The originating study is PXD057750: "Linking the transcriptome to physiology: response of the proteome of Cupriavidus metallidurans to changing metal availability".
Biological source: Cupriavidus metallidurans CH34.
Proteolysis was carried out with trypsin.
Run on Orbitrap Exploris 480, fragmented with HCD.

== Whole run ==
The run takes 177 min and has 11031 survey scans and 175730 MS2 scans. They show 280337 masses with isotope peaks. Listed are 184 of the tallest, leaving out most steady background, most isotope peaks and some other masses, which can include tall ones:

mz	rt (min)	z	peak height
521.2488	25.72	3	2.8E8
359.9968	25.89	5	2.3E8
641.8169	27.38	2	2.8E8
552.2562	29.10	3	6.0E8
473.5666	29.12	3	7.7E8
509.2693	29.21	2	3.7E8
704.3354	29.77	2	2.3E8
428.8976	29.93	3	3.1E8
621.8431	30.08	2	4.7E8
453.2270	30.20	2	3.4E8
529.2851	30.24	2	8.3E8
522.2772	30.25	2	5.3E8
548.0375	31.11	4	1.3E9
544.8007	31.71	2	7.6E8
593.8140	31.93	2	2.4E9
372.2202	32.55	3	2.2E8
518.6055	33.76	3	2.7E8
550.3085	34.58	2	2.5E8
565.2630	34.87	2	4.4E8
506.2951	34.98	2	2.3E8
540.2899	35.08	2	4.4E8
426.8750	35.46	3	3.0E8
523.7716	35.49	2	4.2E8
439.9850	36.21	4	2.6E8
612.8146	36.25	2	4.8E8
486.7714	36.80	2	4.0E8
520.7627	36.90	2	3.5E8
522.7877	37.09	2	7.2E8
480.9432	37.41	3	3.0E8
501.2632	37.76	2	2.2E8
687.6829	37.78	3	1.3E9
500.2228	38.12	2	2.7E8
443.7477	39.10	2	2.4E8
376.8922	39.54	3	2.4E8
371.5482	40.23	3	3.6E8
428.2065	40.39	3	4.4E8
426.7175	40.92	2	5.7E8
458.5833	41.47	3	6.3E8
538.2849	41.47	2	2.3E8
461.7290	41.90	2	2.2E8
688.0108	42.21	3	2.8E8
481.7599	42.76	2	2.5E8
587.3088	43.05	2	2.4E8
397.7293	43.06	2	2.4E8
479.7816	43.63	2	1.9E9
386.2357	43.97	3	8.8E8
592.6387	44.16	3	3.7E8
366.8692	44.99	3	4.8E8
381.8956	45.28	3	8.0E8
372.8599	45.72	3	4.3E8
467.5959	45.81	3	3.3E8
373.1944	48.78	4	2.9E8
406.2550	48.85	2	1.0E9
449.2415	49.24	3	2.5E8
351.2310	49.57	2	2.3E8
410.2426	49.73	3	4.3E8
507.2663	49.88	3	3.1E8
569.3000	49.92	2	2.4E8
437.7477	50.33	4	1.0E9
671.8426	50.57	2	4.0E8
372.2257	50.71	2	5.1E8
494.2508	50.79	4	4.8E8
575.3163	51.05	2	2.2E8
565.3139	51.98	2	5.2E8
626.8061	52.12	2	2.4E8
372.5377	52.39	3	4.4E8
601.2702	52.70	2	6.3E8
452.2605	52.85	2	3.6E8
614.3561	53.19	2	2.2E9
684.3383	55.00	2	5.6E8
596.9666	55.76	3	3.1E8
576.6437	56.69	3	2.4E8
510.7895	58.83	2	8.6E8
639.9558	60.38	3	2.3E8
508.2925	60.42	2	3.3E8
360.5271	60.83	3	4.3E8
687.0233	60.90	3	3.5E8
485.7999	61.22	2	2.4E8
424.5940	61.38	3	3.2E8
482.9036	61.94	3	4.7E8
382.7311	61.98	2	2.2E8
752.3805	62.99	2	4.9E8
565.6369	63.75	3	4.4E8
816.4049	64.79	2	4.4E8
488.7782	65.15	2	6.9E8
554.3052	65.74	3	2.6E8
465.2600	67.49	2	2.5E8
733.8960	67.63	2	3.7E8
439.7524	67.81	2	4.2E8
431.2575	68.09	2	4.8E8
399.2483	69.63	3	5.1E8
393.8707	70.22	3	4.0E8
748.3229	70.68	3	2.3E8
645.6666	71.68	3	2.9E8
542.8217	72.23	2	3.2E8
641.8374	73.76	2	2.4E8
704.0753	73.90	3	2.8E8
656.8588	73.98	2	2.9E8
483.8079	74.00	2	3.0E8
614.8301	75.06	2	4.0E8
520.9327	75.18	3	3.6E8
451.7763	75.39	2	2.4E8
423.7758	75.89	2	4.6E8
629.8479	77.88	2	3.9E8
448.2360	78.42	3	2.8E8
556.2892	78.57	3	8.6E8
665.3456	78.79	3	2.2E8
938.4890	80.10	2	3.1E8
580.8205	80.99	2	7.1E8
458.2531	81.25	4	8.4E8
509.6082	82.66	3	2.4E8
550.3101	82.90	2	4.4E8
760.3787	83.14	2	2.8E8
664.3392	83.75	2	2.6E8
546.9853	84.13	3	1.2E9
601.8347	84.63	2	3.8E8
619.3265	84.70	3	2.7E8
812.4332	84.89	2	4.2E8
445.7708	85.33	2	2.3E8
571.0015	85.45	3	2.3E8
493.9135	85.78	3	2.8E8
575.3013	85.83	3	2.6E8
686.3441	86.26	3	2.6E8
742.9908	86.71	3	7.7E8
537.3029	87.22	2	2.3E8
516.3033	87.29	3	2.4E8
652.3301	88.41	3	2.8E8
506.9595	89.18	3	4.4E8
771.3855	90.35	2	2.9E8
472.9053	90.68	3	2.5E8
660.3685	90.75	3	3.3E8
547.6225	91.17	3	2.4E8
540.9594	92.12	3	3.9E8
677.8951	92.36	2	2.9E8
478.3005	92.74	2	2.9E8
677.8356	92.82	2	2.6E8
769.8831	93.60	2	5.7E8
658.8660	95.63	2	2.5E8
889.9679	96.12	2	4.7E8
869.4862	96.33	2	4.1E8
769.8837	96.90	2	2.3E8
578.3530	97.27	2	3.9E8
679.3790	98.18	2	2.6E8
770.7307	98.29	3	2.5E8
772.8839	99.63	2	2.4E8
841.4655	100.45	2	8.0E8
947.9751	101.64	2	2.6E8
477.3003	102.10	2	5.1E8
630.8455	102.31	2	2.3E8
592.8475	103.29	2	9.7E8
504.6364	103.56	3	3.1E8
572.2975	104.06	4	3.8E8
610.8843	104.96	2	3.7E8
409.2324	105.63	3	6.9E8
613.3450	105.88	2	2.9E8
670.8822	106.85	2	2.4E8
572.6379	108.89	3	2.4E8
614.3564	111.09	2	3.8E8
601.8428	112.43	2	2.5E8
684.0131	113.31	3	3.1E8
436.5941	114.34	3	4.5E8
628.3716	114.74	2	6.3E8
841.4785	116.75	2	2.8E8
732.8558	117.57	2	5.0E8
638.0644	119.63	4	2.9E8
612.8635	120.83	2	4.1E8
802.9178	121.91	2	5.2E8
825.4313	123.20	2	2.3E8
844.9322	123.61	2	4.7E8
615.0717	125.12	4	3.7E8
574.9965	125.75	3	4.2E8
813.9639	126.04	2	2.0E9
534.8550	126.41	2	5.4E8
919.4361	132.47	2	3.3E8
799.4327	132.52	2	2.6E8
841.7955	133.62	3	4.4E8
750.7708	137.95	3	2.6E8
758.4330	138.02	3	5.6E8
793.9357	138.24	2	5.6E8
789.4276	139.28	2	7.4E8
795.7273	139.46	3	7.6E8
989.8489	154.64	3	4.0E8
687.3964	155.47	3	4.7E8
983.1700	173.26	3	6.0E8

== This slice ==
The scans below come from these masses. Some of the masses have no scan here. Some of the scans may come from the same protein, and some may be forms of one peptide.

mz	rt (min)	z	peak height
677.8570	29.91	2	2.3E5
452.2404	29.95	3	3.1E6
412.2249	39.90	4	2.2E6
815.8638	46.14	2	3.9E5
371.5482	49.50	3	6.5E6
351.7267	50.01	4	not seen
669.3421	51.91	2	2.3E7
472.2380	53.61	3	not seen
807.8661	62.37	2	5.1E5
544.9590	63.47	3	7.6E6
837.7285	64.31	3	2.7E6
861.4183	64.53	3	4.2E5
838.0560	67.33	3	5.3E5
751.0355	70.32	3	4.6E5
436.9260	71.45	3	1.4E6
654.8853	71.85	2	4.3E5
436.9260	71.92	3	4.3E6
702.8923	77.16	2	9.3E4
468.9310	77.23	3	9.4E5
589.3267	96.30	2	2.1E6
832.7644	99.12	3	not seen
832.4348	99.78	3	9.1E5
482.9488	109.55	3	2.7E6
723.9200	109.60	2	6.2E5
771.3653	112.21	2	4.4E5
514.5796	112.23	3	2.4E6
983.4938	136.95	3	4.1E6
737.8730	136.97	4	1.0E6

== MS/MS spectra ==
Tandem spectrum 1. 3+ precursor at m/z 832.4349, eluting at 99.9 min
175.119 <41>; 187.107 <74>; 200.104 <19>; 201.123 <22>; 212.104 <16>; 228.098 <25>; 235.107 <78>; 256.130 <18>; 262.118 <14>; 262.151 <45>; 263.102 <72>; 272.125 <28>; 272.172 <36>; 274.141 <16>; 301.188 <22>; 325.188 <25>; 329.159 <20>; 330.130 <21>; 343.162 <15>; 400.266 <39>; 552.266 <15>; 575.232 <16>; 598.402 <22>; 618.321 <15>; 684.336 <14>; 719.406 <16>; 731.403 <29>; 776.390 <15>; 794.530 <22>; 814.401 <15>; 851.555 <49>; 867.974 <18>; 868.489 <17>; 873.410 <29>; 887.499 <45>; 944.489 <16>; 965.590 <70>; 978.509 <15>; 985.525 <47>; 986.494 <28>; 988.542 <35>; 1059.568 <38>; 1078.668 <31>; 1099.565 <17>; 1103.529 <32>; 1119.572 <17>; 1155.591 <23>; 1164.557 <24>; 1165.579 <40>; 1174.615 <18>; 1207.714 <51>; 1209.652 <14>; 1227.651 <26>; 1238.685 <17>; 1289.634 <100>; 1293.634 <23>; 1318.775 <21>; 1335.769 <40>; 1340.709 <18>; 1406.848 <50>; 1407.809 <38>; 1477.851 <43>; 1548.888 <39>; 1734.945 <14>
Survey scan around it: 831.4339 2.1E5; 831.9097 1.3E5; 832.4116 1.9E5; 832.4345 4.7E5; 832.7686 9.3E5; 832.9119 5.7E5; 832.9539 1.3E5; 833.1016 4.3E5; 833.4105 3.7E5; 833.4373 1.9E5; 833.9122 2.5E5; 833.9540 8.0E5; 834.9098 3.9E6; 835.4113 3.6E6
Putative peptide: SVSSAEEAWAAAQEINGPVVVKPR
Probability correct: 0.99
Protein: Cyanophycin synthetase (cphA1, Q1LQI7)
Peak identities:
175.119,y1+
187.107,b2+
256.130,b3-H2O+
272.172,y2+
274.141,b3+
329.159,internal-AWA
330.130,internal-AEE
343.162,b4-H2O+
400.266,y3+
598.402,y5+
794.530,y7+
851.555,y8+
867.974,y16++
965.590,y9+
1059.568,y20-NH3++
1078.668,y10+
1207.714,y11+
1335.769,y12+
1477.851,y14+
1548.888,y15+
1734.945,y16+

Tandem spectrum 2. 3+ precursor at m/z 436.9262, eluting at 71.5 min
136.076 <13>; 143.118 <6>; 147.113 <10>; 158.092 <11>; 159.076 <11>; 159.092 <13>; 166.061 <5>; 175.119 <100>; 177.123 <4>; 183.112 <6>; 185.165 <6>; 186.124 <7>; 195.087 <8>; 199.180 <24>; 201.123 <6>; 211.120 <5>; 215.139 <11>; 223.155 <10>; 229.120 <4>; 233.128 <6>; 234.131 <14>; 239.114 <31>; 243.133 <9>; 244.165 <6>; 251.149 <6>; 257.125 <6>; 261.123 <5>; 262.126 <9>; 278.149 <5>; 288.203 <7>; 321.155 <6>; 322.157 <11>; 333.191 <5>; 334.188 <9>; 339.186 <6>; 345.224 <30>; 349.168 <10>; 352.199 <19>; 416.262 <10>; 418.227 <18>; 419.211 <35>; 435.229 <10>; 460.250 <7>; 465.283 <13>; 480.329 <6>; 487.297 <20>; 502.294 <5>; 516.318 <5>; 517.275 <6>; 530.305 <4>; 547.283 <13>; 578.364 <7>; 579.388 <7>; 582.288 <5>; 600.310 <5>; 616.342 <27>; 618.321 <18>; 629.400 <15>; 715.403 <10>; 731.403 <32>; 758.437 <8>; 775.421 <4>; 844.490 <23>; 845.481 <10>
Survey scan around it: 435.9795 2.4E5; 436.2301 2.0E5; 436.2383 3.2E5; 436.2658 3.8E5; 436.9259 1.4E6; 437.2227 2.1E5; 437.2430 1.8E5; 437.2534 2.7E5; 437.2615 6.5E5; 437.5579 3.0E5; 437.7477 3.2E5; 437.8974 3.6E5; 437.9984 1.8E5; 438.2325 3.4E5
Putative peptide: LITHILASN(+0.98)GLR
Probability correct: 0.99
Protein: Cyanophycin synthetase (cphA1, Q1LQI7)
Peak identities:
158.092,y1-NH3+
175.119,y1+
199.180,a2+
288.203,y2+
334.188,internal-ITH-H2O
345.224,y3+
352.199,internal-ITH
416.262,b8-H2O++
460.250,y4+
465.283,b4+
547.283,y5+
578.364,b5+
600.310,y6-H2O+
618.321,y6+
731.403,y7+
844.490,y8+

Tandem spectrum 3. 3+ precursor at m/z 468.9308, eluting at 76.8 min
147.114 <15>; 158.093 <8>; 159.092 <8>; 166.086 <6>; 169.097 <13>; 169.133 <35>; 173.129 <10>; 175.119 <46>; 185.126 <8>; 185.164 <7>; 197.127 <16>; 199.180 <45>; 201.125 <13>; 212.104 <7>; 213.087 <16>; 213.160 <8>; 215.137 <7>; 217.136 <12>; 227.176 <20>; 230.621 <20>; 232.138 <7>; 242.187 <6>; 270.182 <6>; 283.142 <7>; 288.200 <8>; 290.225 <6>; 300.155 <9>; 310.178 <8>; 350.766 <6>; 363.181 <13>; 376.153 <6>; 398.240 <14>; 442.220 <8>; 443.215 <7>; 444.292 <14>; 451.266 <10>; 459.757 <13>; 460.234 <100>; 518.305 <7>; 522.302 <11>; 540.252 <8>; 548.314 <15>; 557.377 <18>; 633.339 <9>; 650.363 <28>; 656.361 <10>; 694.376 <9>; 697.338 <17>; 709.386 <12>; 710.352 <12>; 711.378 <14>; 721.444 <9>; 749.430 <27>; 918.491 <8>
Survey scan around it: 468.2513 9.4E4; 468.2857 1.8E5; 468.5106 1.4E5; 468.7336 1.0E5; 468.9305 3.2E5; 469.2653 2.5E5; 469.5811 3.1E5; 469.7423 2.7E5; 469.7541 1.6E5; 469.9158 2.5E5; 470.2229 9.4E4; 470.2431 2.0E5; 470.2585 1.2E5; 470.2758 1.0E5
Putative peptide: SLLHAAGVPVPMGR
Probability correct: 0.99
Protein: Cyanophycin synthetase (cphA1, Q1LQI7)
Peak identities:
158.093,y1-NH3+
169.133,internal-VP-CO
173.129,a2+
175.119,y1+
197.127,internal-VP
199.180,internal-LL-CO
201.125,b2+
227.176,internal-LL
230.621,y4++
232.138,y2+
363.181,y3+
442.220,y4-H2O+
451.266,b4+
460.234,y4+
522.302,b5+
650.363,b7+
656.361,y6+
749.430,b8+

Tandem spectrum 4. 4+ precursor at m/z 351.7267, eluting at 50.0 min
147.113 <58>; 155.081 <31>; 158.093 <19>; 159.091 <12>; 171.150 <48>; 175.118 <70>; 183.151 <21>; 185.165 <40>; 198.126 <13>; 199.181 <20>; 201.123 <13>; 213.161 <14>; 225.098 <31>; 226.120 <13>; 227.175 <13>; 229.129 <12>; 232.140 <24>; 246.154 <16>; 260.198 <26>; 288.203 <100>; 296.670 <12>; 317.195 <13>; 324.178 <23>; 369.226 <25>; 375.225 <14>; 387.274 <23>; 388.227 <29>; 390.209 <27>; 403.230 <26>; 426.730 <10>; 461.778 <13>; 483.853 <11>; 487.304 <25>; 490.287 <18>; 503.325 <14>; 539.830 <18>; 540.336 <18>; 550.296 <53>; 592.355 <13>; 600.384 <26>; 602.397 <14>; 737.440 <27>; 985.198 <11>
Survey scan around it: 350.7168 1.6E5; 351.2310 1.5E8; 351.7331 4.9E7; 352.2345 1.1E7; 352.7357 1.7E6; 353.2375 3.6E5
Putative peptide: LLVVGK(+57.02)HLVAAAR
Probability correct: 0.85
Protein: Cyanophycin synthetase (cphA1, Q1LQI7)
Peak identities:
158.093,y1-NH3+
175.118,y1+
199.181,a2+
227.175,b2+
229.129,y2-NH3+
246.154,y2+
317.195,y3+
369.226,y7++
388.227,y4+
461.778,y8++
487.304,y5+
490.287,y9++
539.830,y10++
540.336,y10++ iso1
600.384,y6+
737.440,y7+

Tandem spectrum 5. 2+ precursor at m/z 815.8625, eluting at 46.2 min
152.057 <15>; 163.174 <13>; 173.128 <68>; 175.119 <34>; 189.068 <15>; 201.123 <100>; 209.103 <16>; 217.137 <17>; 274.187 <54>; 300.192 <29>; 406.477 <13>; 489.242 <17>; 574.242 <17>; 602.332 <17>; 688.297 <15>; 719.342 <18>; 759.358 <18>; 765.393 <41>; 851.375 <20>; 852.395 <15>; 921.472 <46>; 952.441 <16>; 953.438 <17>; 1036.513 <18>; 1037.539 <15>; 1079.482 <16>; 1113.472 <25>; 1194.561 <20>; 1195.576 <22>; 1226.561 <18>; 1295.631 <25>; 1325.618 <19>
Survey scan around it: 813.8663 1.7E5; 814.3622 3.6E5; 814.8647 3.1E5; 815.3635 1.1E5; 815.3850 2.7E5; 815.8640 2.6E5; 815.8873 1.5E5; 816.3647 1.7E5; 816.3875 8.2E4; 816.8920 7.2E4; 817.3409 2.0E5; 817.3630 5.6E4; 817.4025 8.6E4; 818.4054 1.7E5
Putative peptide: MGM(+15.99)TGTDGVYIQGER
Probability correct: 0.85
Other candidates: M(+15.99)GMTGTDGVYIQGER - 0.10
Localization is not certain.
Protein: Cyanophycin synthetase (cphA1, Q1LQI7)
Peak identities (top candidate):
175.119,y1+
189.068,b2+
489.242,y4+
602.332,y5+
765.393,y6+
921.472,y8+
1036.513,y9+
1194.561,y11+
1295.631,y12+

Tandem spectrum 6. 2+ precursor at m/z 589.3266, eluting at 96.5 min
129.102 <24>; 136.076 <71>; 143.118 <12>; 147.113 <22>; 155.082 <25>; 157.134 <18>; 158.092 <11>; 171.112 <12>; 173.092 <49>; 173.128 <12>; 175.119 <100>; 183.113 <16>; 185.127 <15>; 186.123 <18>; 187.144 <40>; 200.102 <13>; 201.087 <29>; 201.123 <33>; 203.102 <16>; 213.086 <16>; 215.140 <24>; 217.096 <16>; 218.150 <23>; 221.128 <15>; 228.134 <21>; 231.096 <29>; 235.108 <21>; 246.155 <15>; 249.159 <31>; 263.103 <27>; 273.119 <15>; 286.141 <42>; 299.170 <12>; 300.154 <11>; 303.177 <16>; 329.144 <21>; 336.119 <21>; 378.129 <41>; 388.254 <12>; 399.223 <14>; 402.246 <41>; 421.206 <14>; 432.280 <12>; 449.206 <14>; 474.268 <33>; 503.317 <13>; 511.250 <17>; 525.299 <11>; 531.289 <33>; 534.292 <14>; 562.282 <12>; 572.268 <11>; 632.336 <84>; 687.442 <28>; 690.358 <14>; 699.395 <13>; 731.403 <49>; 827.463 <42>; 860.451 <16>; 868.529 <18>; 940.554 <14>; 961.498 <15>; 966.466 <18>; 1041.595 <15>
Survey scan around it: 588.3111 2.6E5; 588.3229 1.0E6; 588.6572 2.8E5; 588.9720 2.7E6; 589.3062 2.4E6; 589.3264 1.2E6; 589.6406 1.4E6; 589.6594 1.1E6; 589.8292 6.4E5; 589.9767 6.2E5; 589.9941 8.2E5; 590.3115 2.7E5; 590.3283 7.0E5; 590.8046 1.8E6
Putative peptide: FDDIALATLAK
Probability correct: 0.90
Protein: Cyanophycin synthetase (cphA1, Q1LQI7)
Peak identities:
129.102,y1-H2O+
147.113,y1+
201.123,y2-NH3+
218.150,y2+
235.108,a2+
263.103,b2+
378.129,b3+
432.280,y4+
503.317,y5+
687.442,y7+

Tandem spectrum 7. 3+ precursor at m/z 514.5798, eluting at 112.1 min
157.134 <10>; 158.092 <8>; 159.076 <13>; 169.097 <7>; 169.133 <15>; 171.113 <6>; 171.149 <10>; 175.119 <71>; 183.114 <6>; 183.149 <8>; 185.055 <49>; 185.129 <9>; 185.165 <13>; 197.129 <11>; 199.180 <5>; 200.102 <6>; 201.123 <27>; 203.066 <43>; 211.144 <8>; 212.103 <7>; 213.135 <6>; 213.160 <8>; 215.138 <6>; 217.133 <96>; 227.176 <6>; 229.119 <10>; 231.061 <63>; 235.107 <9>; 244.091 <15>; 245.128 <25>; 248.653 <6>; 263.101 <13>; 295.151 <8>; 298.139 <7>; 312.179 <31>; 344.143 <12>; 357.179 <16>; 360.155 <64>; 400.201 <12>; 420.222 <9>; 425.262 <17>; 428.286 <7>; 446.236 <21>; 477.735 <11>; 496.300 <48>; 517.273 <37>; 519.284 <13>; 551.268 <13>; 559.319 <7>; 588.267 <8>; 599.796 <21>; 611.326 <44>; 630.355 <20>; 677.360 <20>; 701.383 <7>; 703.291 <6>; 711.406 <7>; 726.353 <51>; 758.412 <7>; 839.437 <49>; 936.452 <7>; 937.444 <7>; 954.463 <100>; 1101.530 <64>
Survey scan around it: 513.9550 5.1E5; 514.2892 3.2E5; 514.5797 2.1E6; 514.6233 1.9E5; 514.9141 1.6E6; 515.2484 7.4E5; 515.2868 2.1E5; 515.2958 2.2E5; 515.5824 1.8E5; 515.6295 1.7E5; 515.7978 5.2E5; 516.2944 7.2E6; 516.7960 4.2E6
Putative peptide: DDLPFDLDDALHR
Probability correct: 0.99
Protein: Cyanophycin synthetase (cphA1, Q1LQI7)
Peak identities:
157.134,internal-AL-CO
158.092,y1-NH3+
175.119,y1+
183.149,internal-LP-CO
185.129,internal-AL
201.123,internal-DL-CO
203.066,a2+
211.144,internal-LP
213.135,y3++
217.133,internal-PF-CO
229.119,internal-DL
231.061,b2+
235.107,internal-FD-CO
245.128,internal-PF
248.653,y4++
263.101,internal-FD
295.151,y2-NH3+
312.179,y2+
344.143,b3+
360.155,internal-PFD
400.201,y10+++
420.222,y7++
425.262,y3+
477.735,y8++
496.300,y4+
551.268,y9++
588.267,b5+
599.796,y10++
611.326,y5+
703.291,b6+
726.353,y6+
839.437,y7+
936.452,y8-H2O+
937.444,y8-NH3+
954.463,y8+
1101.530,y9+

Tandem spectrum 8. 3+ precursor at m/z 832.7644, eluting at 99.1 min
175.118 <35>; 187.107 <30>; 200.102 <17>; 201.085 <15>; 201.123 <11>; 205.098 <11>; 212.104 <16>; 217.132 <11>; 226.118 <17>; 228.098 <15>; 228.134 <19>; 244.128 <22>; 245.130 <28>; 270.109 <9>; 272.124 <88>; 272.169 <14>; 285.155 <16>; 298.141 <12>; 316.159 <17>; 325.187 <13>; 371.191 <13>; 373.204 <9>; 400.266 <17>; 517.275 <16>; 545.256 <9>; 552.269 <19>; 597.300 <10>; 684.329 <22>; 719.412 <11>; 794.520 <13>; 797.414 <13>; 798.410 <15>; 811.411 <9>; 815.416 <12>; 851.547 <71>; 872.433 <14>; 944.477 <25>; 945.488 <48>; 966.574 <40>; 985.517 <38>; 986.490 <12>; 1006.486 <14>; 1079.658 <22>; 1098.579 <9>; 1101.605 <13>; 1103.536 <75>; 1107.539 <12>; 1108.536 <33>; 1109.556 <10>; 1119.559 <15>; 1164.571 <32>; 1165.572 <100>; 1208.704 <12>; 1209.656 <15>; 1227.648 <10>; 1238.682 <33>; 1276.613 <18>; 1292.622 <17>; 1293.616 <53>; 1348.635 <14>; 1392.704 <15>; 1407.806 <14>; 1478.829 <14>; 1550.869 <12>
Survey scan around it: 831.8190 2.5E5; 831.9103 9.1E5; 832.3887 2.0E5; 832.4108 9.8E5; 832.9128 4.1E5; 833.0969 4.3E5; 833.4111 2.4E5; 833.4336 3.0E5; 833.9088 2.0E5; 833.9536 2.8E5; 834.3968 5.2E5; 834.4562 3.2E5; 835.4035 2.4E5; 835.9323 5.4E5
Compared with scan 1, this peptide measures about 0.99 Da heavier. The peaks in common include that scan's b2+, y1+, y2+, y3+, y7+ and y8+. Shifted by that mass: scan 1's y9+ to 966.574, y10+ to 1079.658, y11+ to 1208.704, y14+ to 1478.829.
Putative peptide: SVSSAEEAWAAAQEIN(+0.98)GPVVVKPR
Probability correct: 0.90
Protein: Cyanophycin synthetase (cphA1, Q1LQI7)
Peak identities:
175.118,y1+
187.107,b2+
272.169,y2+
400.266,y3+
794.520,y7+
851.547,y8+
966.574,y9+
1079.658,y10+
1208.704,y11+
1407.806,y13+
1478.829,y14+

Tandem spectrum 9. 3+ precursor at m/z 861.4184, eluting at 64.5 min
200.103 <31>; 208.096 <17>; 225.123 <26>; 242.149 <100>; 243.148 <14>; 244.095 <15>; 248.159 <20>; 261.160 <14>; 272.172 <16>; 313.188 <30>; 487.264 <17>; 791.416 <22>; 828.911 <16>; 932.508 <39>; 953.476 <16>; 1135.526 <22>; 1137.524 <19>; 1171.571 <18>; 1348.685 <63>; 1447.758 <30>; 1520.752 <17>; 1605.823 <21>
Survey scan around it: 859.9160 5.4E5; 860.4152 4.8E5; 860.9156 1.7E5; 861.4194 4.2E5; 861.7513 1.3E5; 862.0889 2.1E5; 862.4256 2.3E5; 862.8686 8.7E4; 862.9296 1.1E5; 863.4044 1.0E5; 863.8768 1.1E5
Putative peptide: IQAAETDM(+15.99)TSAVSESIAQDKELTK
Probability correct: 0.90
Protein: Cyanophycin synthetase (cphA1, Q1LQI7)
Peak identities:
200.103,internal-QA
225.123,b2-NH3+
242.149,b2+
248.159,y2+
313.188,b3+
932.508,y8+
1135.526,y21++
1348.685,y12+
1447.758,y13+
1605.823,y15+

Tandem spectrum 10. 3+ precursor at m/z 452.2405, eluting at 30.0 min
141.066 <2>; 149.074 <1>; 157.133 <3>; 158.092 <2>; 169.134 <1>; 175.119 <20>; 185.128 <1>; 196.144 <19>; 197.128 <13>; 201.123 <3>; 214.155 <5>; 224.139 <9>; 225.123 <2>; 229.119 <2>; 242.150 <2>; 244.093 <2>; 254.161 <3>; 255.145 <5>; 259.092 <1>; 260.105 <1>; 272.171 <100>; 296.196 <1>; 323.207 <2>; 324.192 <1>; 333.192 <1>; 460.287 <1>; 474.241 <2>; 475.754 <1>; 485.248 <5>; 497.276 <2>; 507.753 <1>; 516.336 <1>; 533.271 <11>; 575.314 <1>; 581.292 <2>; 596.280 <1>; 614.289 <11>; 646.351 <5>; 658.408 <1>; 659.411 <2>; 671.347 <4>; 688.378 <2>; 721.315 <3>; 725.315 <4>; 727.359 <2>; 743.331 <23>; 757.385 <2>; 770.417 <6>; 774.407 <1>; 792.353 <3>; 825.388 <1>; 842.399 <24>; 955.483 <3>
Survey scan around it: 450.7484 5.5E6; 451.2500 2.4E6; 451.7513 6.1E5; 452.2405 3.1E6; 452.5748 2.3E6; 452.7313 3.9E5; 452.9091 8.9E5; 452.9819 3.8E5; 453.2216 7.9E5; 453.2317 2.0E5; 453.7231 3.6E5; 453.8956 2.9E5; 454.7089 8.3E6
Putative peptide: QLVEEVNRDPR
Probability correct: 0.90
Protein: Cyanophycin synthetase (cphA1, Q1LQI7)
Peak identities:
158.092,y1-NH3+
175.119,y1+
201.123,internal-VE-CO
214.155,a2+
224.139,b2-H2O+
225.123,b2-NH3+
229.119,internal-VE
242.150,b2+
254.161,y2-H2O+
255.145,y2-NH3+
259.092,internal-EE
272.171,y2+
323.207,b3-H2O+
324.192,b3-NH3+
475.754,b8-H2O++
485.248,internal-VNRD
507.753,y8++
533.271,b9-H2O++
581.292,b5-H2O+

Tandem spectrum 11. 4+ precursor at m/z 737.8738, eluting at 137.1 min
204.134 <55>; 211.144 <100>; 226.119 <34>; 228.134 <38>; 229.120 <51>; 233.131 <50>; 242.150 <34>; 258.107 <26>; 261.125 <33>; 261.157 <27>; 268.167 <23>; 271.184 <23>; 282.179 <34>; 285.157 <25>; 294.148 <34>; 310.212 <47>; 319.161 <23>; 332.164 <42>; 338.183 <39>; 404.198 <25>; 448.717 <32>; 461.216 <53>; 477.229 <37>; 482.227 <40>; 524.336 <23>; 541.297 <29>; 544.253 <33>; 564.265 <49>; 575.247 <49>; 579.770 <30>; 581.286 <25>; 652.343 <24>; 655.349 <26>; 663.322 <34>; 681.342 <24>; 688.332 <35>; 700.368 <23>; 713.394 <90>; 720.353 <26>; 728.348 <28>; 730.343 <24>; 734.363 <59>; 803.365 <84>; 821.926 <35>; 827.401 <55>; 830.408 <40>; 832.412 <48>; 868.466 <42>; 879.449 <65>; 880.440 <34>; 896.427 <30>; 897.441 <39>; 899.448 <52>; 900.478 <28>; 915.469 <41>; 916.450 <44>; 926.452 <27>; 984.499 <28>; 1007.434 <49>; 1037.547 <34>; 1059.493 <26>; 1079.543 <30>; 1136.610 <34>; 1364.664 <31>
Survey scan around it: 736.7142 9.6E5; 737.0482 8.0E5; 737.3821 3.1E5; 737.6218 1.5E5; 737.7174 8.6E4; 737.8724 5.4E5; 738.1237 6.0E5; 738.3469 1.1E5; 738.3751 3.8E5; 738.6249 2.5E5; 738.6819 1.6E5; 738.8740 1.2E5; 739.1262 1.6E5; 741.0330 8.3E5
Putative peptide: AVGEAIISTMFADGDDGRIPVVAVSGTN(+0.98)GK
Probability correct: 0.90
Protein: Cyanophycin synthetase (cphA1, Q1LQI7)
Peak identities:
204.134,y2+
228.134,b3+
258.107,internal-GEA
310.212,internal-IPV
319.161,y3+
332.164,y7++
477.229,y5+
541.297,b6+
564.265,y6+
663.322,y7+
734.363,y8+
821.926,y17++
879.449,y18++
915.469,y10-NH3+
1364.664,b28-NH3++

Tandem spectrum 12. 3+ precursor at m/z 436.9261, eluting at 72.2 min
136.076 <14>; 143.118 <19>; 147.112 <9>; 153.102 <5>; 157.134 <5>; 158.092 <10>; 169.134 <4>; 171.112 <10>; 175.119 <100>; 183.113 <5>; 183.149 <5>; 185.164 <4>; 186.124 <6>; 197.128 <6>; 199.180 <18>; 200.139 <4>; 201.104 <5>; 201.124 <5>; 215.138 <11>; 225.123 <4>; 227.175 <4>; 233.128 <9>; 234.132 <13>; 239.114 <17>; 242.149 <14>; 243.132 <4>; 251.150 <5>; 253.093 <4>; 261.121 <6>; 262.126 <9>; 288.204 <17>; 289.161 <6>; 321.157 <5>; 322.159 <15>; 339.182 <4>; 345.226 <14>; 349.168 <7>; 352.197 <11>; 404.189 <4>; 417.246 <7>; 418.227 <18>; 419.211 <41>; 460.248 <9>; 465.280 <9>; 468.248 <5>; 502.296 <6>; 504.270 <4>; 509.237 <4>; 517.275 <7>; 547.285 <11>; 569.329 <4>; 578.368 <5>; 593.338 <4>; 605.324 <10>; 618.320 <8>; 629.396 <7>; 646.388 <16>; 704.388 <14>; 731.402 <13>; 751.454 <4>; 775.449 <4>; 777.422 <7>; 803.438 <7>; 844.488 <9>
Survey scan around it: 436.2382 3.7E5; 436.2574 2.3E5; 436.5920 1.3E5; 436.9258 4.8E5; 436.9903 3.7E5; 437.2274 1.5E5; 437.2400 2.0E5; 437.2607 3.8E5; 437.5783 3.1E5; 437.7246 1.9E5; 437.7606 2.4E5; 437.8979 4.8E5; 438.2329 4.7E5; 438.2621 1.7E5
The same precursor as scan 2. The peaks in common include scan 2's y1+, y2+, y3+, y4+, y5+, y6+, y7+ and y8+.
Putative peptide: LITHILASN(+0.98)GLR
Probability correct: 0.99
Protein: Cyanophycin synthetase (cphA1, Q1LQI7)
Peak identities:
158.092,y1-NH3+
175.119,y1+
199.180,a2+
227.175,b2+
288.204,y2+
345.226,y3+
352.197,internal-ITH
460.248,y4+
465.280,b4+
547.285,y5+
578.368,b5+
618.320,y6+
731.402,y7+
844.488,y8+

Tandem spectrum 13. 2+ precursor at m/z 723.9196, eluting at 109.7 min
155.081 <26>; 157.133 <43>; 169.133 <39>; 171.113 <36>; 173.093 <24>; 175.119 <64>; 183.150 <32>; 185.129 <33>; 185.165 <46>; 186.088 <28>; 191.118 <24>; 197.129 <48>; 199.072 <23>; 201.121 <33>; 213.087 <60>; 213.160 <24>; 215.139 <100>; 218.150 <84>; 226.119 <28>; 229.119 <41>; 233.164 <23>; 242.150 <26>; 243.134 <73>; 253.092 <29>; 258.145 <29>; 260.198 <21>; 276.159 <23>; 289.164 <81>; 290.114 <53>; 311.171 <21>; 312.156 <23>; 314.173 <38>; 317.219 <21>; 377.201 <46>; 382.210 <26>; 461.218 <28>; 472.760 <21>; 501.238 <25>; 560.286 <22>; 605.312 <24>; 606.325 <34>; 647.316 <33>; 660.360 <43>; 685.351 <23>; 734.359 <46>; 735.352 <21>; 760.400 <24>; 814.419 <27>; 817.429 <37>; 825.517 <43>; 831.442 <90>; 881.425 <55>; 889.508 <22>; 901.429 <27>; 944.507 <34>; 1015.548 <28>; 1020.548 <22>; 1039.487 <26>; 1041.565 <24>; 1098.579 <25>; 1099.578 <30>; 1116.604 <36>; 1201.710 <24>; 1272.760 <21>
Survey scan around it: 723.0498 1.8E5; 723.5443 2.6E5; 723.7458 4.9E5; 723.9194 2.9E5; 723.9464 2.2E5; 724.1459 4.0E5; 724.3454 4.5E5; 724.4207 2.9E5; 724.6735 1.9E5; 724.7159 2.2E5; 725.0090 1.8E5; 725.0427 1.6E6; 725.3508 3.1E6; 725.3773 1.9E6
Putative peptide: IRFDDIALATLAK
Probability correct: 0.99
Protein: Cyanophycin synthetase (cphA1, Q1LQI7)
Peak identities:
201.121,y2-NH3+
218.150,y2+
472.760,b8++
647.316,b5+
760.400,b6+
814.419,b7-NH3+
831.442,b7+
944.507,b8+
1015.548,b9+
1098.579,b10-H2O+
1099.578,b10-NH3+
1116.604,b10+

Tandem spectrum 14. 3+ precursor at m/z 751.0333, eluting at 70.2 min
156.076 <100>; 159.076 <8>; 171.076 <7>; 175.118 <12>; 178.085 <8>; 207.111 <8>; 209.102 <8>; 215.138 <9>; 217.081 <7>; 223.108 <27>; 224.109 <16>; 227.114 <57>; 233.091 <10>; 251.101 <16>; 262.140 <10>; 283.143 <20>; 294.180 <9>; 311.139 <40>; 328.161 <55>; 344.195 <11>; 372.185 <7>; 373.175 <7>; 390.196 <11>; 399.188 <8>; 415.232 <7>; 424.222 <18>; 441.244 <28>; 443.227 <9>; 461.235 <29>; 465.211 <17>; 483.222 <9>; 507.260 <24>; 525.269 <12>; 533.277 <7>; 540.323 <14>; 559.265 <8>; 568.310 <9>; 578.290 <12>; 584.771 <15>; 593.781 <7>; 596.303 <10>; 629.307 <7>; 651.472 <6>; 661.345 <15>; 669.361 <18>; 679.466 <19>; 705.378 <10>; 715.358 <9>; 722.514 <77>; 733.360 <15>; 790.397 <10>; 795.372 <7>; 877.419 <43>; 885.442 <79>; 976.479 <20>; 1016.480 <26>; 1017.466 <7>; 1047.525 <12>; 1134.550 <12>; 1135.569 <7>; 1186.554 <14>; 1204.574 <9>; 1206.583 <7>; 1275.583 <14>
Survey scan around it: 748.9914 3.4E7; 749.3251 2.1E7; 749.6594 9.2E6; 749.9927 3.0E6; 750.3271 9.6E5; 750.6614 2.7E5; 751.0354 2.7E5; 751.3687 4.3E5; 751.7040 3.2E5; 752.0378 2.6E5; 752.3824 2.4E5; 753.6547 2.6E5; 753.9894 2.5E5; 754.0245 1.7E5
Putative peptide: RIQAAETDMTSAVSESIAQDK
Probability correct: 0.99
Protein: Cyanophycin synthetase (cphA1, Q1LQI7)
Peak identities:
262.140,y2+
372.185,y3-H2O+
373.175,y3-NH3+
390.196,y3+
443.227,b8++
461.235,y4+
540.323,b5+
559.265,b10++
593.781,b11-H2O++
629.307,b12-H2O++
661.345,y6+
669.361,b6+
790.397,y7+
877.419,y8+
885.442,b8+
976.479,y9+
1016.480,b9+
1047.525,y10+
1134.550,y11+
1186.554,b11-H2O+
1204.574,b11+
1275.583,b12+

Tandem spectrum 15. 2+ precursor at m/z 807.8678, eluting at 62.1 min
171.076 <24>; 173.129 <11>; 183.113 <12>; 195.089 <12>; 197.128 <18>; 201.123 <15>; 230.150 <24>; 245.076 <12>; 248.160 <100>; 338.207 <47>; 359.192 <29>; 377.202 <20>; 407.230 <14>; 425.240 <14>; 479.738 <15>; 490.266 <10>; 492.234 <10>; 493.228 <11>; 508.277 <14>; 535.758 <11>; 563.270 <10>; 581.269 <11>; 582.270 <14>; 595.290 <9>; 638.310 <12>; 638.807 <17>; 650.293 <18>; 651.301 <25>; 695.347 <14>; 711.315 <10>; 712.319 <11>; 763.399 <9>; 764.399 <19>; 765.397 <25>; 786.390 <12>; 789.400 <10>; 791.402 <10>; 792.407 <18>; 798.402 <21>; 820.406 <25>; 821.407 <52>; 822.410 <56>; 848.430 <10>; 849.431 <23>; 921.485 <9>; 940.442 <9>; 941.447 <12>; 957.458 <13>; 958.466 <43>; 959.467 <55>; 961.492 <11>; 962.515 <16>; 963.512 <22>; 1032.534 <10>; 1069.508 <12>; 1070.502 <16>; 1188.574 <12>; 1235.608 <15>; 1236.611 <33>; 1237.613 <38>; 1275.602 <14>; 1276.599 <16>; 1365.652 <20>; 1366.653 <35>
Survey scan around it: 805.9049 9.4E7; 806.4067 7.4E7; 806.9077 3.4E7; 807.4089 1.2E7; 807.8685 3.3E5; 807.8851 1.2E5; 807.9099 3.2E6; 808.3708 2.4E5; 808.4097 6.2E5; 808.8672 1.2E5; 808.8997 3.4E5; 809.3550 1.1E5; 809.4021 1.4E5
Putative peptide: MGMTGTDGVYIQGER
Probability correct: 0.60
Protein: Cyanophycin synthetase (cphA1, Q1LQI7), if the peptide is right
Peak identities:
765.397,y6+
921.485,y8+

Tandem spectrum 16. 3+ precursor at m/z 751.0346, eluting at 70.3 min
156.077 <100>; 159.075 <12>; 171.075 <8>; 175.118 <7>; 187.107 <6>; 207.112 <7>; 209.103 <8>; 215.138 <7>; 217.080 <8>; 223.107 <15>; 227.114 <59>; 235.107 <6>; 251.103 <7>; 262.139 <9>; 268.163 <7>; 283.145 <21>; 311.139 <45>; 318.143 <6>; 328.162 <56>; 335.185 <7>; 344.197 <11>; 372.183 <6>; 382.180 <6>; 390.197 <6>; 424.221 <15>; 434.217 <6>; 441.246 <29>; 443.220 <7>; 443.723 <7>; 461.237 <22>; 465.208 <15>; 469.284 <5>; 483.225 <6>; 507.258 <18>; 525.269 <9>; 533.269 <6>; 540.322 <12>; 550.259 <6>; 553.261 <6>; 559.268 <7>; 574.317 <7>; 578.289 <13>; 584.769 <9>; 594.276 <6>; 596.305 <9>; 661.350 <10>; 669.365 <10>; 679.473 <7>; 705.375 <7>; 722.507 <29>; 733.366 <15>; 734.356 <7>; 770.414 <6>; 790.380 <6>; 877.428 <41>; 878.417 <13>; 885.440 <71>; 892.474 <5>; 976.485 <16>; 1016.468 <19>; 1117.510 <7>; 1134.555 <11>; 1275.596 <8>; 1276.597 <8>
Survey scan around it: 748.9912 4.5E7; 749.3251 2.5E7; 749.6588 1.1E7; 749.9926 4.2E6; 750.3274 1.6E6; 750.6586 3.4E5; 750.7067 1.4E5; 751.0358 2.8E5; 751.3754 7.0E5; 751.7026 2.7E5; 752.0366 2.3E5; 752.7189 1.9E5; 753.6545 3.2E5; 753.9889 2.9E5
The same precursor as scan 14 and at about the same time. Recurring here: that scan's y2+, y3+, y4+, y6+, y7+, y8+, y9+ and y11+.
Putative peptide: RIQAAETDMTSAVSESIAQDK
Probability correct: 0.99
Protein: Cyanophycin synthetase (cphA1, Q1LQI7)
Peak identities:
262.139,y2+
335.185,b6++
372.183,y3-H2O+
390.197,y3+
434.217,b8-H2O++
443.220,b8++
443.723,b8++ iso1
461.237,y4+
469.284,b4+
540.322,b5+
550.259,b10-H2O++
559.268,b10++
574.317,y5+
594.276,b11-NH3++
661.350,y6+
669.365,b6+
770.414,b7+
790.380,y7+
877.428,y8+
885.440,b8+
976.485,y9+
1016.468,b9+
1117.510,b10+
1134.555,y11+
1275.596,b12+
1276.597,b12+ iso1

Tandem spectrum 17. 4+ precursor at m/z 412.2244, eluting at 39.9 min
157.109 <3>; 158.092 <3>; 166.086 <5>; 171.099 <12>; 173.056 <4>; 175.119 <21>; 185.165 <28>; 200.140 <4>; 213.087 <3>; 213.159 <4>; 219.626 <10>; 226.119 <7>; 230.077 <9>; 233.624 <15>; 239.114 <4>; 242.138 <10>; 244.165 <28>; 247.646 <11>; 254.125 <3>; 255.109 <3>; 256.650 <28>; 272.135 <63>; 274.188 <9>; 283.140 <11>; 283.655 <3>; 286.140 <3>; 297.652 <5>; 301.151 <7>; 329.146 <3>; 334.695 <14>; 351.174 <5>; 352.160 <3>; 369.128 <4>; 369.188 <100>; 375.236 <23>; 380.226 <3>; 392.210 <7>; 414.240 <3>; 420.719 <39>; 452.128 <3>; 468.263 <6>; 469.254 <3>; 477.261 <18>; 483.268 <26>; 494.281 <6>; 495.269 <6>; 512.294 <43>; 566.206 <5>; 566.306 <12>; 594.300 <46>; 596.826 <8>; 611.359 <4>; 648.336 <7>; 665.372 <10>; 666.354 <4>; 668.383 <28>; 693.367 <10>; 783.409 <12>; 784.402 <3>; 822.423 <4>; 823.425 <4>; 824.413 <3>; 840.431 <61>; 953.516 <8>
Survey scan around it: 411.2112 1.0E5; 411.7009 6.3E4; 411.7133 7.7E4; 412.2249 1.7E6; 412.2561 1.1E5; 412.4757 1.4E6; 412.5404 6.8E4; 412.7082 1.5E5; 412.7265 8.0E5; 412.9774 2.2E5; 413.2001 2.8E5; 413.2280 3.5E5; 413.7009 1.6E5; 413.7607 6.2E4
Putative peptide: RDPPQVIGDGVHTVR
Probability correct: 0.99
Protein: Cyanophycin synthetase (cphA1, Q1LQI7)
Peak identities:
157.109,y1-H2O+
158.092,y1-NH3+
173.056,internal-GD
175.119,y1+
185.165,internal-VI-CO
213.087,internal-DP
213.159,internal-VI
226.119,internal-PQ
230.077,internal-GDG
233.624,b4++
239.114,internal-HT
247.646,y4-H2O++
254.125,b2-H2O+
255.109,b2-NH3+
256.650,y4++
272.135,b2+
274.188,y2+
286.140,internal-IGD
297.652,b5++
329.146,internal-GDGV
334.695,y6++
351.174,b3-H2O+
352.160,b3-NH3+
369.188,b3+
375.236,y3+
392.210,y7++
420.719,y8++
477.261,y9++
494.281,y4-H2O+
495.269,y4-NH3+
512.294,y4+
566.306,a5+
594.300,b5+
611.359,y5+
665.372,a6+
668.383,y6+
693.367,b6+
783.409,y7+
822.423,y8-H2O+
840.431,y8+
953.516,y9+

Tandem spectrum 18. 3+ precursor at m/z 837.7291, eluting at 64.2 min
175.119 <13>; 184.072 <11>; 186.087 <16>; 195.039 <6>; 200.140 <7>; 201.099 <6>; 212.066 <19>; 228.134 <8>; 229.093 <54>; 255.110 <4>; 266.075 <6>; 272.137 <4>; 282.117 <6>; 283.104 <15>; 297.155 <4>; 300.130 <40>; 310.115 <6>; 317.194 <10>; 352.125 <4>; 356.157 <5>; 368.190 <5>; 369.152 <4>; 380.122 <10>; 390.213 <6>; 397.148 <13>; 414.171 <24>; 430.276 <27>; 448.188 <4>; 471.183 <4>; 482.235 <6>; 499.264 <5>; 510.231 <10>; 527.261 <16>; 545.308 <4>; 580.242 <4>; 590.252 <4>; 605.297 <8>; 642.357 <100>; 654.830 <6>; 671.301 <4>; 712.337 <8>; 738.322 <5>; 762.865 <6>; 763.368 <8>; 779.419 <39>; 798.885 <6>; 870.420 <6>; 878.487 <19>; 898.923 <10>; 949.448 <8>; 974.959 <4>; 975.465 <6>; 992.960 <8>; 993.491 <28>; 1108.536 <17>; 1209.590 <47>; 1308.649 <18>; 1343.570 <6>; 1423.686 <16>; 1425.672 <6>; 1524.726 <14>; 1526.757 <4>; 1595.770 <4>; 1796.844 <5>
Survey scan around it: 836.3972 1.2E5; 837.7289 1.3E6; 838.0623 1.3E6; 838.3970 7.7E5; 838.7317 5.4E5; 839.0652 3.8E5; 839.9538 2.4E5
Putative peptide: NNANLSTGGSATDVTDDVHPDIAAR
Probability correct: 0.99
Protein: Cyanophycin synthetase (cphA1, Q1LQI7)
Peak identities:
175.119,y1+
186.087,internal-NA
200.140,internal-NL-CO
201.099,a2+
212.066,b2-NH3+
228.134,internal-NL
229.093,b2+
272.137,a3+
282.117,b3-H2O+
283.104,b3-NH3+
300.130,b3+
317.194,y3+
390.213,y7++
397.148,b4-NH3+
414.171,b4+
430.276,y4+
499.264,a5+
510.231,b5-NH3+
527.261,b5+
545.308,y5+
605.297,y11++
642.357,y6+
654.830,y12++
712.337,y13++
762.865,y14++
763.368,y14++ iso1
779.419,y7+
870.420,y17++
878.487,y8+
898.923,y18++
949.448,y19++
992.960,y20++
993.491,y9+
1108.536,y10+
1209.590,y11+
1308.649,y12+
1423.686,y13+
1524.726,y14+
1595.770,y15+
1796.844,y18+

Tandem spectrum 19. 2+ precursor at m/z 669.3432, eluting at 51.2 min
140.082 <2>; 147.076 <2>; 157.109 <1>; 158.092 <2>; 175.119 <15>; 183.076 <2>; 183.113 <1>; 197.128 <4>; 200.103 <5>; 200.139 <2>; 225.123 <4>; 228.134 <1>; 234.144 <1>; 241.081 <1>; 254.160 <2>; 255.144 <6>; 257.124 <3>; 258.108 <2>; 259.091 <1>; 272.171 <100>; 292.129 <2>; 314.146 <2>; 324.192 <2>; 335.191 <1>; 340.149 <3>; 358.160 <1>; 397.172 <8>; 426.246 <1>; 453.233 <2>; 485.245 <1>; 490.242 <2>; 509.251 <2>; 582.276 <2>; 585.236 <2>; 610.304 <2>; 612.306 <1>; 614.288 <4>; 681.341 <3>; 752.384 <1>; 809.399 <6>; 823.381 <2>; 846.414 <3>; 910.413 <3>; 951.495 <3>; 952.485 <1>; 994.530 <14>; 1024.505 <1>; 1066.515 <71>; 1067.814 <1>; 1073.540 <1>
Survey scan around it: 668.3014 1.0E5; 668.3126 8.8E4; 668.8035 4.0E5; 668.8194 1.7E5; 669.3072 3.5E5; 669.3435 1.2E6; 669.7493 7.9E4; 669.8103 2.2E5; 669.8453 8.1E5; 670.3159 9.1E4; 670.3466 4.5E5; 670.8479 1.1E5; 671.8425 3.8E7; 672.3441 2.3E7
Against scan 10, this peptide measures about 17.03 Da lighter. Shared peaks include scan 10's y1+ and y2+. Shifted by that mass: scan 10's b2+ to 225.123.
Putative peptide: (-17.03)-QLVEEVNRDPR
Probability correct: 0.99
Protein: Cyanophycin synthetase (cphA1, Q1LQI7)
Peak identities:
157.109,y1-H2O+
158.092,y1-NH3+
175.119,y1+
197.128,a2+
225.123,b2+
241.081,internal-EE-H2O
254.160,y2-H2O+
255.144,y2-NH3+
259.091,internal-EE
272.171,y2+
324.192,b3+
340.149,internal-VEE-H2O
358.160,internal-VEE
453.233,b4+
485.245,internal-VNRD
582.276,b5+
681.341,b6+
951.495,b8+
1066.515,b9+
Apparently also in the isolation window: AQNLSFADAM(+15.99)PR, charge 2, m/z 668.82; its peaks: b2+ 200.103, b3+ 314.146, y4+ 490.242, y7+ 823.381, y8+ 910.413

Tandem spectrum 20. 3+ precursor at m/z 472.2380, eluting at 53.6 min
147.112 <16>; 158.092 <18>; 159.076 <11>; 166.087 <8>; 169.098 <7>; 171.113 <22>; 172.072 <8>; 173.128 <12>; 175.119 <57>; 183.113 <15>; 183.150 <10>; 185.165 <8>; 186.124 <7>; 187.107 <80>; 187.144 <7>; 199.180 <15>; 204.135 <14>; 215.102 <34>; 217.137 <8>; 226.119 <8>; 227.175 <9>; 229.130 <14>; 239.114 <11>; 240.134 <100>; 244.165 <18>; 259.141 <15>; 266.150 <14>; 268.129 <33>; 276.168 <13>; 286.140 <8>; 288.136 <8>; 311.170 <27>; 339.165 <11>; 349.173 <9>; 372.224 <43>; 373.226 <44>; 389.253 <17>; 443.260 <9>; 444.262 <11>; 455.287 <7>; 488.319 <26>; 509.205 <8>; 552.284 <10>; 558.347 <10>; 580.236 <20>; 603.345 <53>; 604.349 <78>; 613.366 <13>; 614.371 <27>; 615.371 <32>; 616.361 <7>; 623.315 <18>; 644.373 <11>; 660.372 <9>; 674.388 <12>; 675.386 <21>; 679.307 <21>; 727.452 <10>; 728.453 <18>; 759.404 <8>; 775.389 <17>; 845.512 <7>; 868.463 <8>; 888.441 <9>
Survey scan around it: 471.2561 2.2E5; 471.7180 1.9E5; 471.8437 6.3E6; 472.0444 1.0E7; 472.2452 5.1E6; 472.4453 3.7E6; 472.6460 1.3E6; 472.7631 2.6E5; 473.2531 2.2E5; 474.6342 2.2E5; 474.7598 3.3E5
Putative peptide: HTAIEAIVAC(+57.02)SDK
Probability correct: 0.90
Protein: Cyanophycin synthetase (cphA1, Q1LQI7)
Peak identities:
147.112,y1+
166.087,y3-H2O++
239.114,b2+
349.173,y3+
509.205,y4+
552.284,b5+
580.236,y5+
623.315,b6+
679.307,y6+

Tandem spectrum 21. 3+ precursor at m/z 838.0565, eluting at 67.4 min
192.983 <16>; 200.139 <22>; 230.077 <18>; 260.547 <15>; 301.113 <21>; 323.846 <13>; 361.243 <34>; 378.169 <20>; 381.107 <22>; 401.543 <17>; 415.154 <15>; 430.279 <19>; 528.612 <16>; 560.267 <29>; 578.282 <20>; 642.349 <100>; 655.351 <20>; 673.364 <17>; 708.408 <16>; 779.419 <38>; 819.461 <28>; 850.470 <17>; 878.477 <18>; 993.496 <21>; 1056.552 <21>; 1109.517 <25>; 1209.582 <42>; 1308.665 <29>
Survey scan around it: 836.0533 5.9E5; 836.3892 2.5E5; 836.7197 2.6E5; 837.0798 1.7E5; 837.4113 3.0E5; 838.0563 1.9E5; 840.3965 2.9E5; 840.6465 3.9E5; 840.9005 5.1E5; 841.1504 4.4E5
Putative peptide: N(+0.98)NANLSTGGSATDVTDDVHPDIAAR
Probability correct: 0.45
Other candidates: NN(+0.98)ANLSTGGSATDVTDDVHPDIAAR - 0.45
Localization is not certain.
Protein: Cyanophycin synthetase (cphA1, Q1LQI7)
Peak identities (top candidate):
230.077,b2+
301.113,b3+
415.154,b4+
430.279,y4+
642.349,y6+
779.419,y7+
878.477,y8+
993.496,y9+
1209.582,y11+
1308.665,y12+

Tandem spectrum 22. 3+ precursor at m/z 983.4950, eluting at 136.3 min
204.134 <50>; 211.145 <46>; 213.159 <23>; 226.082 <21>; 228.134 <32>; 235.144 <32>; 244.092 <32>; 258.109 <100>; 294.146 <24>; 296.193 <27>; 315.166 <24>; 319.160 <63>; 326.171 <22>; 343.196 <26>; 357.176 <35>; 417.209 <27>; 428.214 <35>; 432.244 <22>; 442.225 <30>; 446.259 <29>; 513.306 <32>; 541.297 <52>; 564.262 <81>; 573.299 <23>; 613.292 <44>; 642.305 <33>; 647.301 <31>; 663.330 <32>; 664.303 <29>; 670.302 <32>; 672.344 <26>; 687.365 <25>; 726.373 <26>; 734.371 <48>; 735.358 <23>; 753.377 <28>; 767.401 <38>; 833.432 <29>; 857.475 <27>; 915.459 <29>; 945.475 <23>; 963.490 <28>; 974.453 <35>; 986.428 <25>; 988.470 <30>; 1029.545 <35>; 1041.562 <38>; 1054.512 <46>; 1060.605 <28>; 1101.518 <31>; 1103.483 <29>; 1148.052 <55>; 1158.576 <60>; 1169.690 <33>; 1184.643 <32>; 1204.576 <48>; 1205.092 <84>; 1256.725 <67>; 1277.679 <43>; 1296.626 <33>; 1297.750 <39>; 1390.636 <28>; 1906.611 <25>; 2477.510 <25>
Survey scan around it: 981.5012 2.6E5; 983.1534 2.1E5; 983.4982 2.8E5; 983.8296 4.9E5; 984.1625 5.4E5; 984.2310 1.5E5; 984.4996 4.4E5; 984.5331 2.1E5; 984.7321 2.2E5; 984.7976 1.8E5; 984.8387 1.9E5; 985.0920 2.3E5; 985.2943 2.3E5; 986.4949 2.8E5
Same neutral mass as scan 11, at another charge. The peaks in common include scan 11's b3+, b6+, y2+, y3+, y6+, y7+ and y8+.
Putative peptide: AVGEAIISTMFADGDDGRIPVVAVSGTN(+0.98)GK
Probability correct: 0.90
Protein: Cyanophycin synthetase (cphA1, Q1LQI7)
Peak identities:
204.134,y2+
228.134,b3+
244.092,internal-ADG
258.109,internal-GEA
315.166,internal-AVSG
319.160,y3+
357.176,b4+
428.214,b5+
541.297,b6+
564.262,y6+
663.330,y7+
734.371,y8+
833.432,y9+
1029.545,y11+
1148.052,y23++
1204.576,y24++

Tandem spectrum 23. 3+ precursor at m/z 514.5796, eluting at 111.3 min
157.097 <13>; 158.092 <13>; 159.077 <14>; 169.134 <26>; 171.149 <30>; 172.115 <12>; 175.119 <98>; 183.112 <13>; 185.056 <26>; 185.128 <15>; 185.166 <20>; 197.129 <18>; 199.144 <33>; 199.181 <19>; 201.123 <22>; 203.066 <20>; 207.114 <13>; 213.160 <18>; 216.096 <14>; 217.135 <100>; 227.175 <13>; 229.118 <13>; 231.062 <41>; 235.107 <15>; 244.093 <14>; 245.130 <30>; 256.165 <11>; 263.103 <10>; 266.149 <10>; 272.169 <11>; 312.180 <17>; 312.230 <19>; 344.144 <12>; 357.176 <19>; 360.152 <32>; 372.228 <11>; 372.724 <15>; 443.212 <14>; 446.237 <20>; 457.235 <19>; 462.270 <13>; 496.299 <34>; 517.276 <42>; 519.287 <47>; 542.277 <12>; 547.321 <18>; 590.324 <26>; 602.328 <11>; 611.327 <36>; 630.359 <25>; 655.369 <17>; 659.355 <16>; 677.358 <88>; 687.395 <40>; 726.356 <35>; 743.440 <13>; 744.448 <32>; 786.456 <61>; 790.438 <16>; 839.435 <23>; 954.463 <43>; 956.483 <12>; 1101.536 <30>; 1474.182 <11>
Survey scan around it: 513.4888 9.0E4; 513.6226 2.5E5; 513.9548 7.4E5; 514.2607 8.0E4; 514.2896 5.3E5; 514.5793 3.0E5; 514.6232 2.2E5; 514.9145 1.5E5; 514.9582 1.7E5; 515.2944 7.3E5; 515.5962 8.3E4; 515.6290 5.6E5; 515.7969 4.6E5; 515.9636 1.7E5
Same precursor as scan 7. The peaks in common include scan 7's y1+, y2+, y4+, y5+, y6+, y7+, y8+ and y9+.
Putative peptide: DDLPFDLDDALHR
Probability correct: 0.99
Protein: Cyanophycin synthetase (cphA1, Q1LQI7)
Peak identities:
158.092,y1-NH3+
175.119,y1+
203.066,a2+
231.062,b2+
312.180,y2+
344.144,b3+
496.299,y4+
611.327,y5+
726.356,y6+
839.435,y7+
954.463,y8+
1101.536,y9+
Apparently also in the isolation window: VVIIDDVISAGTSVR, charge 3, m/z 515.29; its peaks: b2+ 199.144, b3+ 312.230, y4+ 462.270, y5+ 519.287, y6+ 590.324, b6+ 655.369, y7+ 677.358, y8+ 790.438

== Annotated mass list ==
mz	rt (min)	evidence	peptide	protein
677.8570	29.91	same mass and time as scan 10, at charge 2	QLVEEVNRDPR	cphA1
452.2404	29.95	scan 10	QLVEEVNRDPR	cphA1
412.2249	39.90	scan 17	RDPPQVIGDGVHTVR	cphA1
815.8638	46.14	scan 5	MGM(+15.99)TGTDGVYIQGER (site uncertain)	cphA1
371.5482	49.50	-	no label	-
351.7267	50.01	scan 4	LLVVGK(+57.02)HLVAAAR	cphA1
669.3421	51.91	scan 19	(-17.03)-QLVEEVNRDPR	cphA1
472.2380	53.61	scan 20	HTAIEAIVAC(+57.02)SDK	cphA1
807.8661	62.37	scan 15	MGMTGTDGVYIQGER (uncertain)	cphA1, if the peptide is right
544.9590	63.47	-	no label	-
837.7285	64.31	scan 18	NNANLSTGGSATDVTDDVHPDIAAR	cphA1
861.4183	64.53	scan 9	IQAAETDM(+15.99)TSAVSESIAQDKELTK	cphA1
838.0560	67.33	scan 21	N(+0.98)NANLSTGGSATDVTDDVHPDIAAR (site uncertain)	cphA1
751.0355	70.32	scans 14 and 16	RIQAAETDMTSAVSESIAQDK	cphA1
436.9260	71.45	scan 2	LITHILASN(+0.98)GLR	cphA1
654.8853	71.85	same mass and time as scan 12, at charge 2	LITHILASN(+0.98)GLR	cphA1
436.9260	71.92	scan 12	LITHILASN(+0.98)GLR	cphA1
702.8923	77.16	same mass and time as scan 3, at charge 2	SLLHAAGVPVPMGR	cphA1
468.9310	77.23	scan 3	SLLHAAGVPVPMGR	cphA1
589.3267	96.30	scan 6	FDDIALATLAK	cphA1
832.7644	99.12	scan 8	SVSSAEEAWAAAQEIN(+0.98)GPVVVKPR	cphA1
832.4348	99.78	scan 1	SVSSAEEAWAAAQEINGPVVVKPR	cphA1
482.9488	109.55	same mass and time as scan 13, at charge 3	IRFDDIALATLAK	cphA1
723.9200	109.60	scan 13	IRFDDIALATLAK	cphA1
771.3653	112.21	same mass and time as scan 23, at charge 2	DDLPFDLDDALHR	cphA1
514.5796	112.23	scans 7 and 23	DDLPFDLDDALHR	cphA1
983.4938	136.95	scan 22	AVGEAIISTMFADGDDGRIPVVAVSGTN(+0.98)GK	cphA1
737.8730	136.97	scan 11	AVGEAIISTMFADGDDGRIPVVAVSGTN(+0.98)GK	cphA1

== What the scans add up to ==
- Scans 1, 2, 3, 4, 5, 6, 7, 8, 9, 10, 11, 12, 13, 14, 16, 17, 18, 19, 20, 21, 22 and 23: 15 peptides of Cyanophycin synthetase (cphA1, Q1LQI7). These scans cover residues 18-30, 126-138, 185-247, 292-330, 342-354, 373-397, 452-481 and 487-513 of its 856 residues. Scan 15 may belong here too.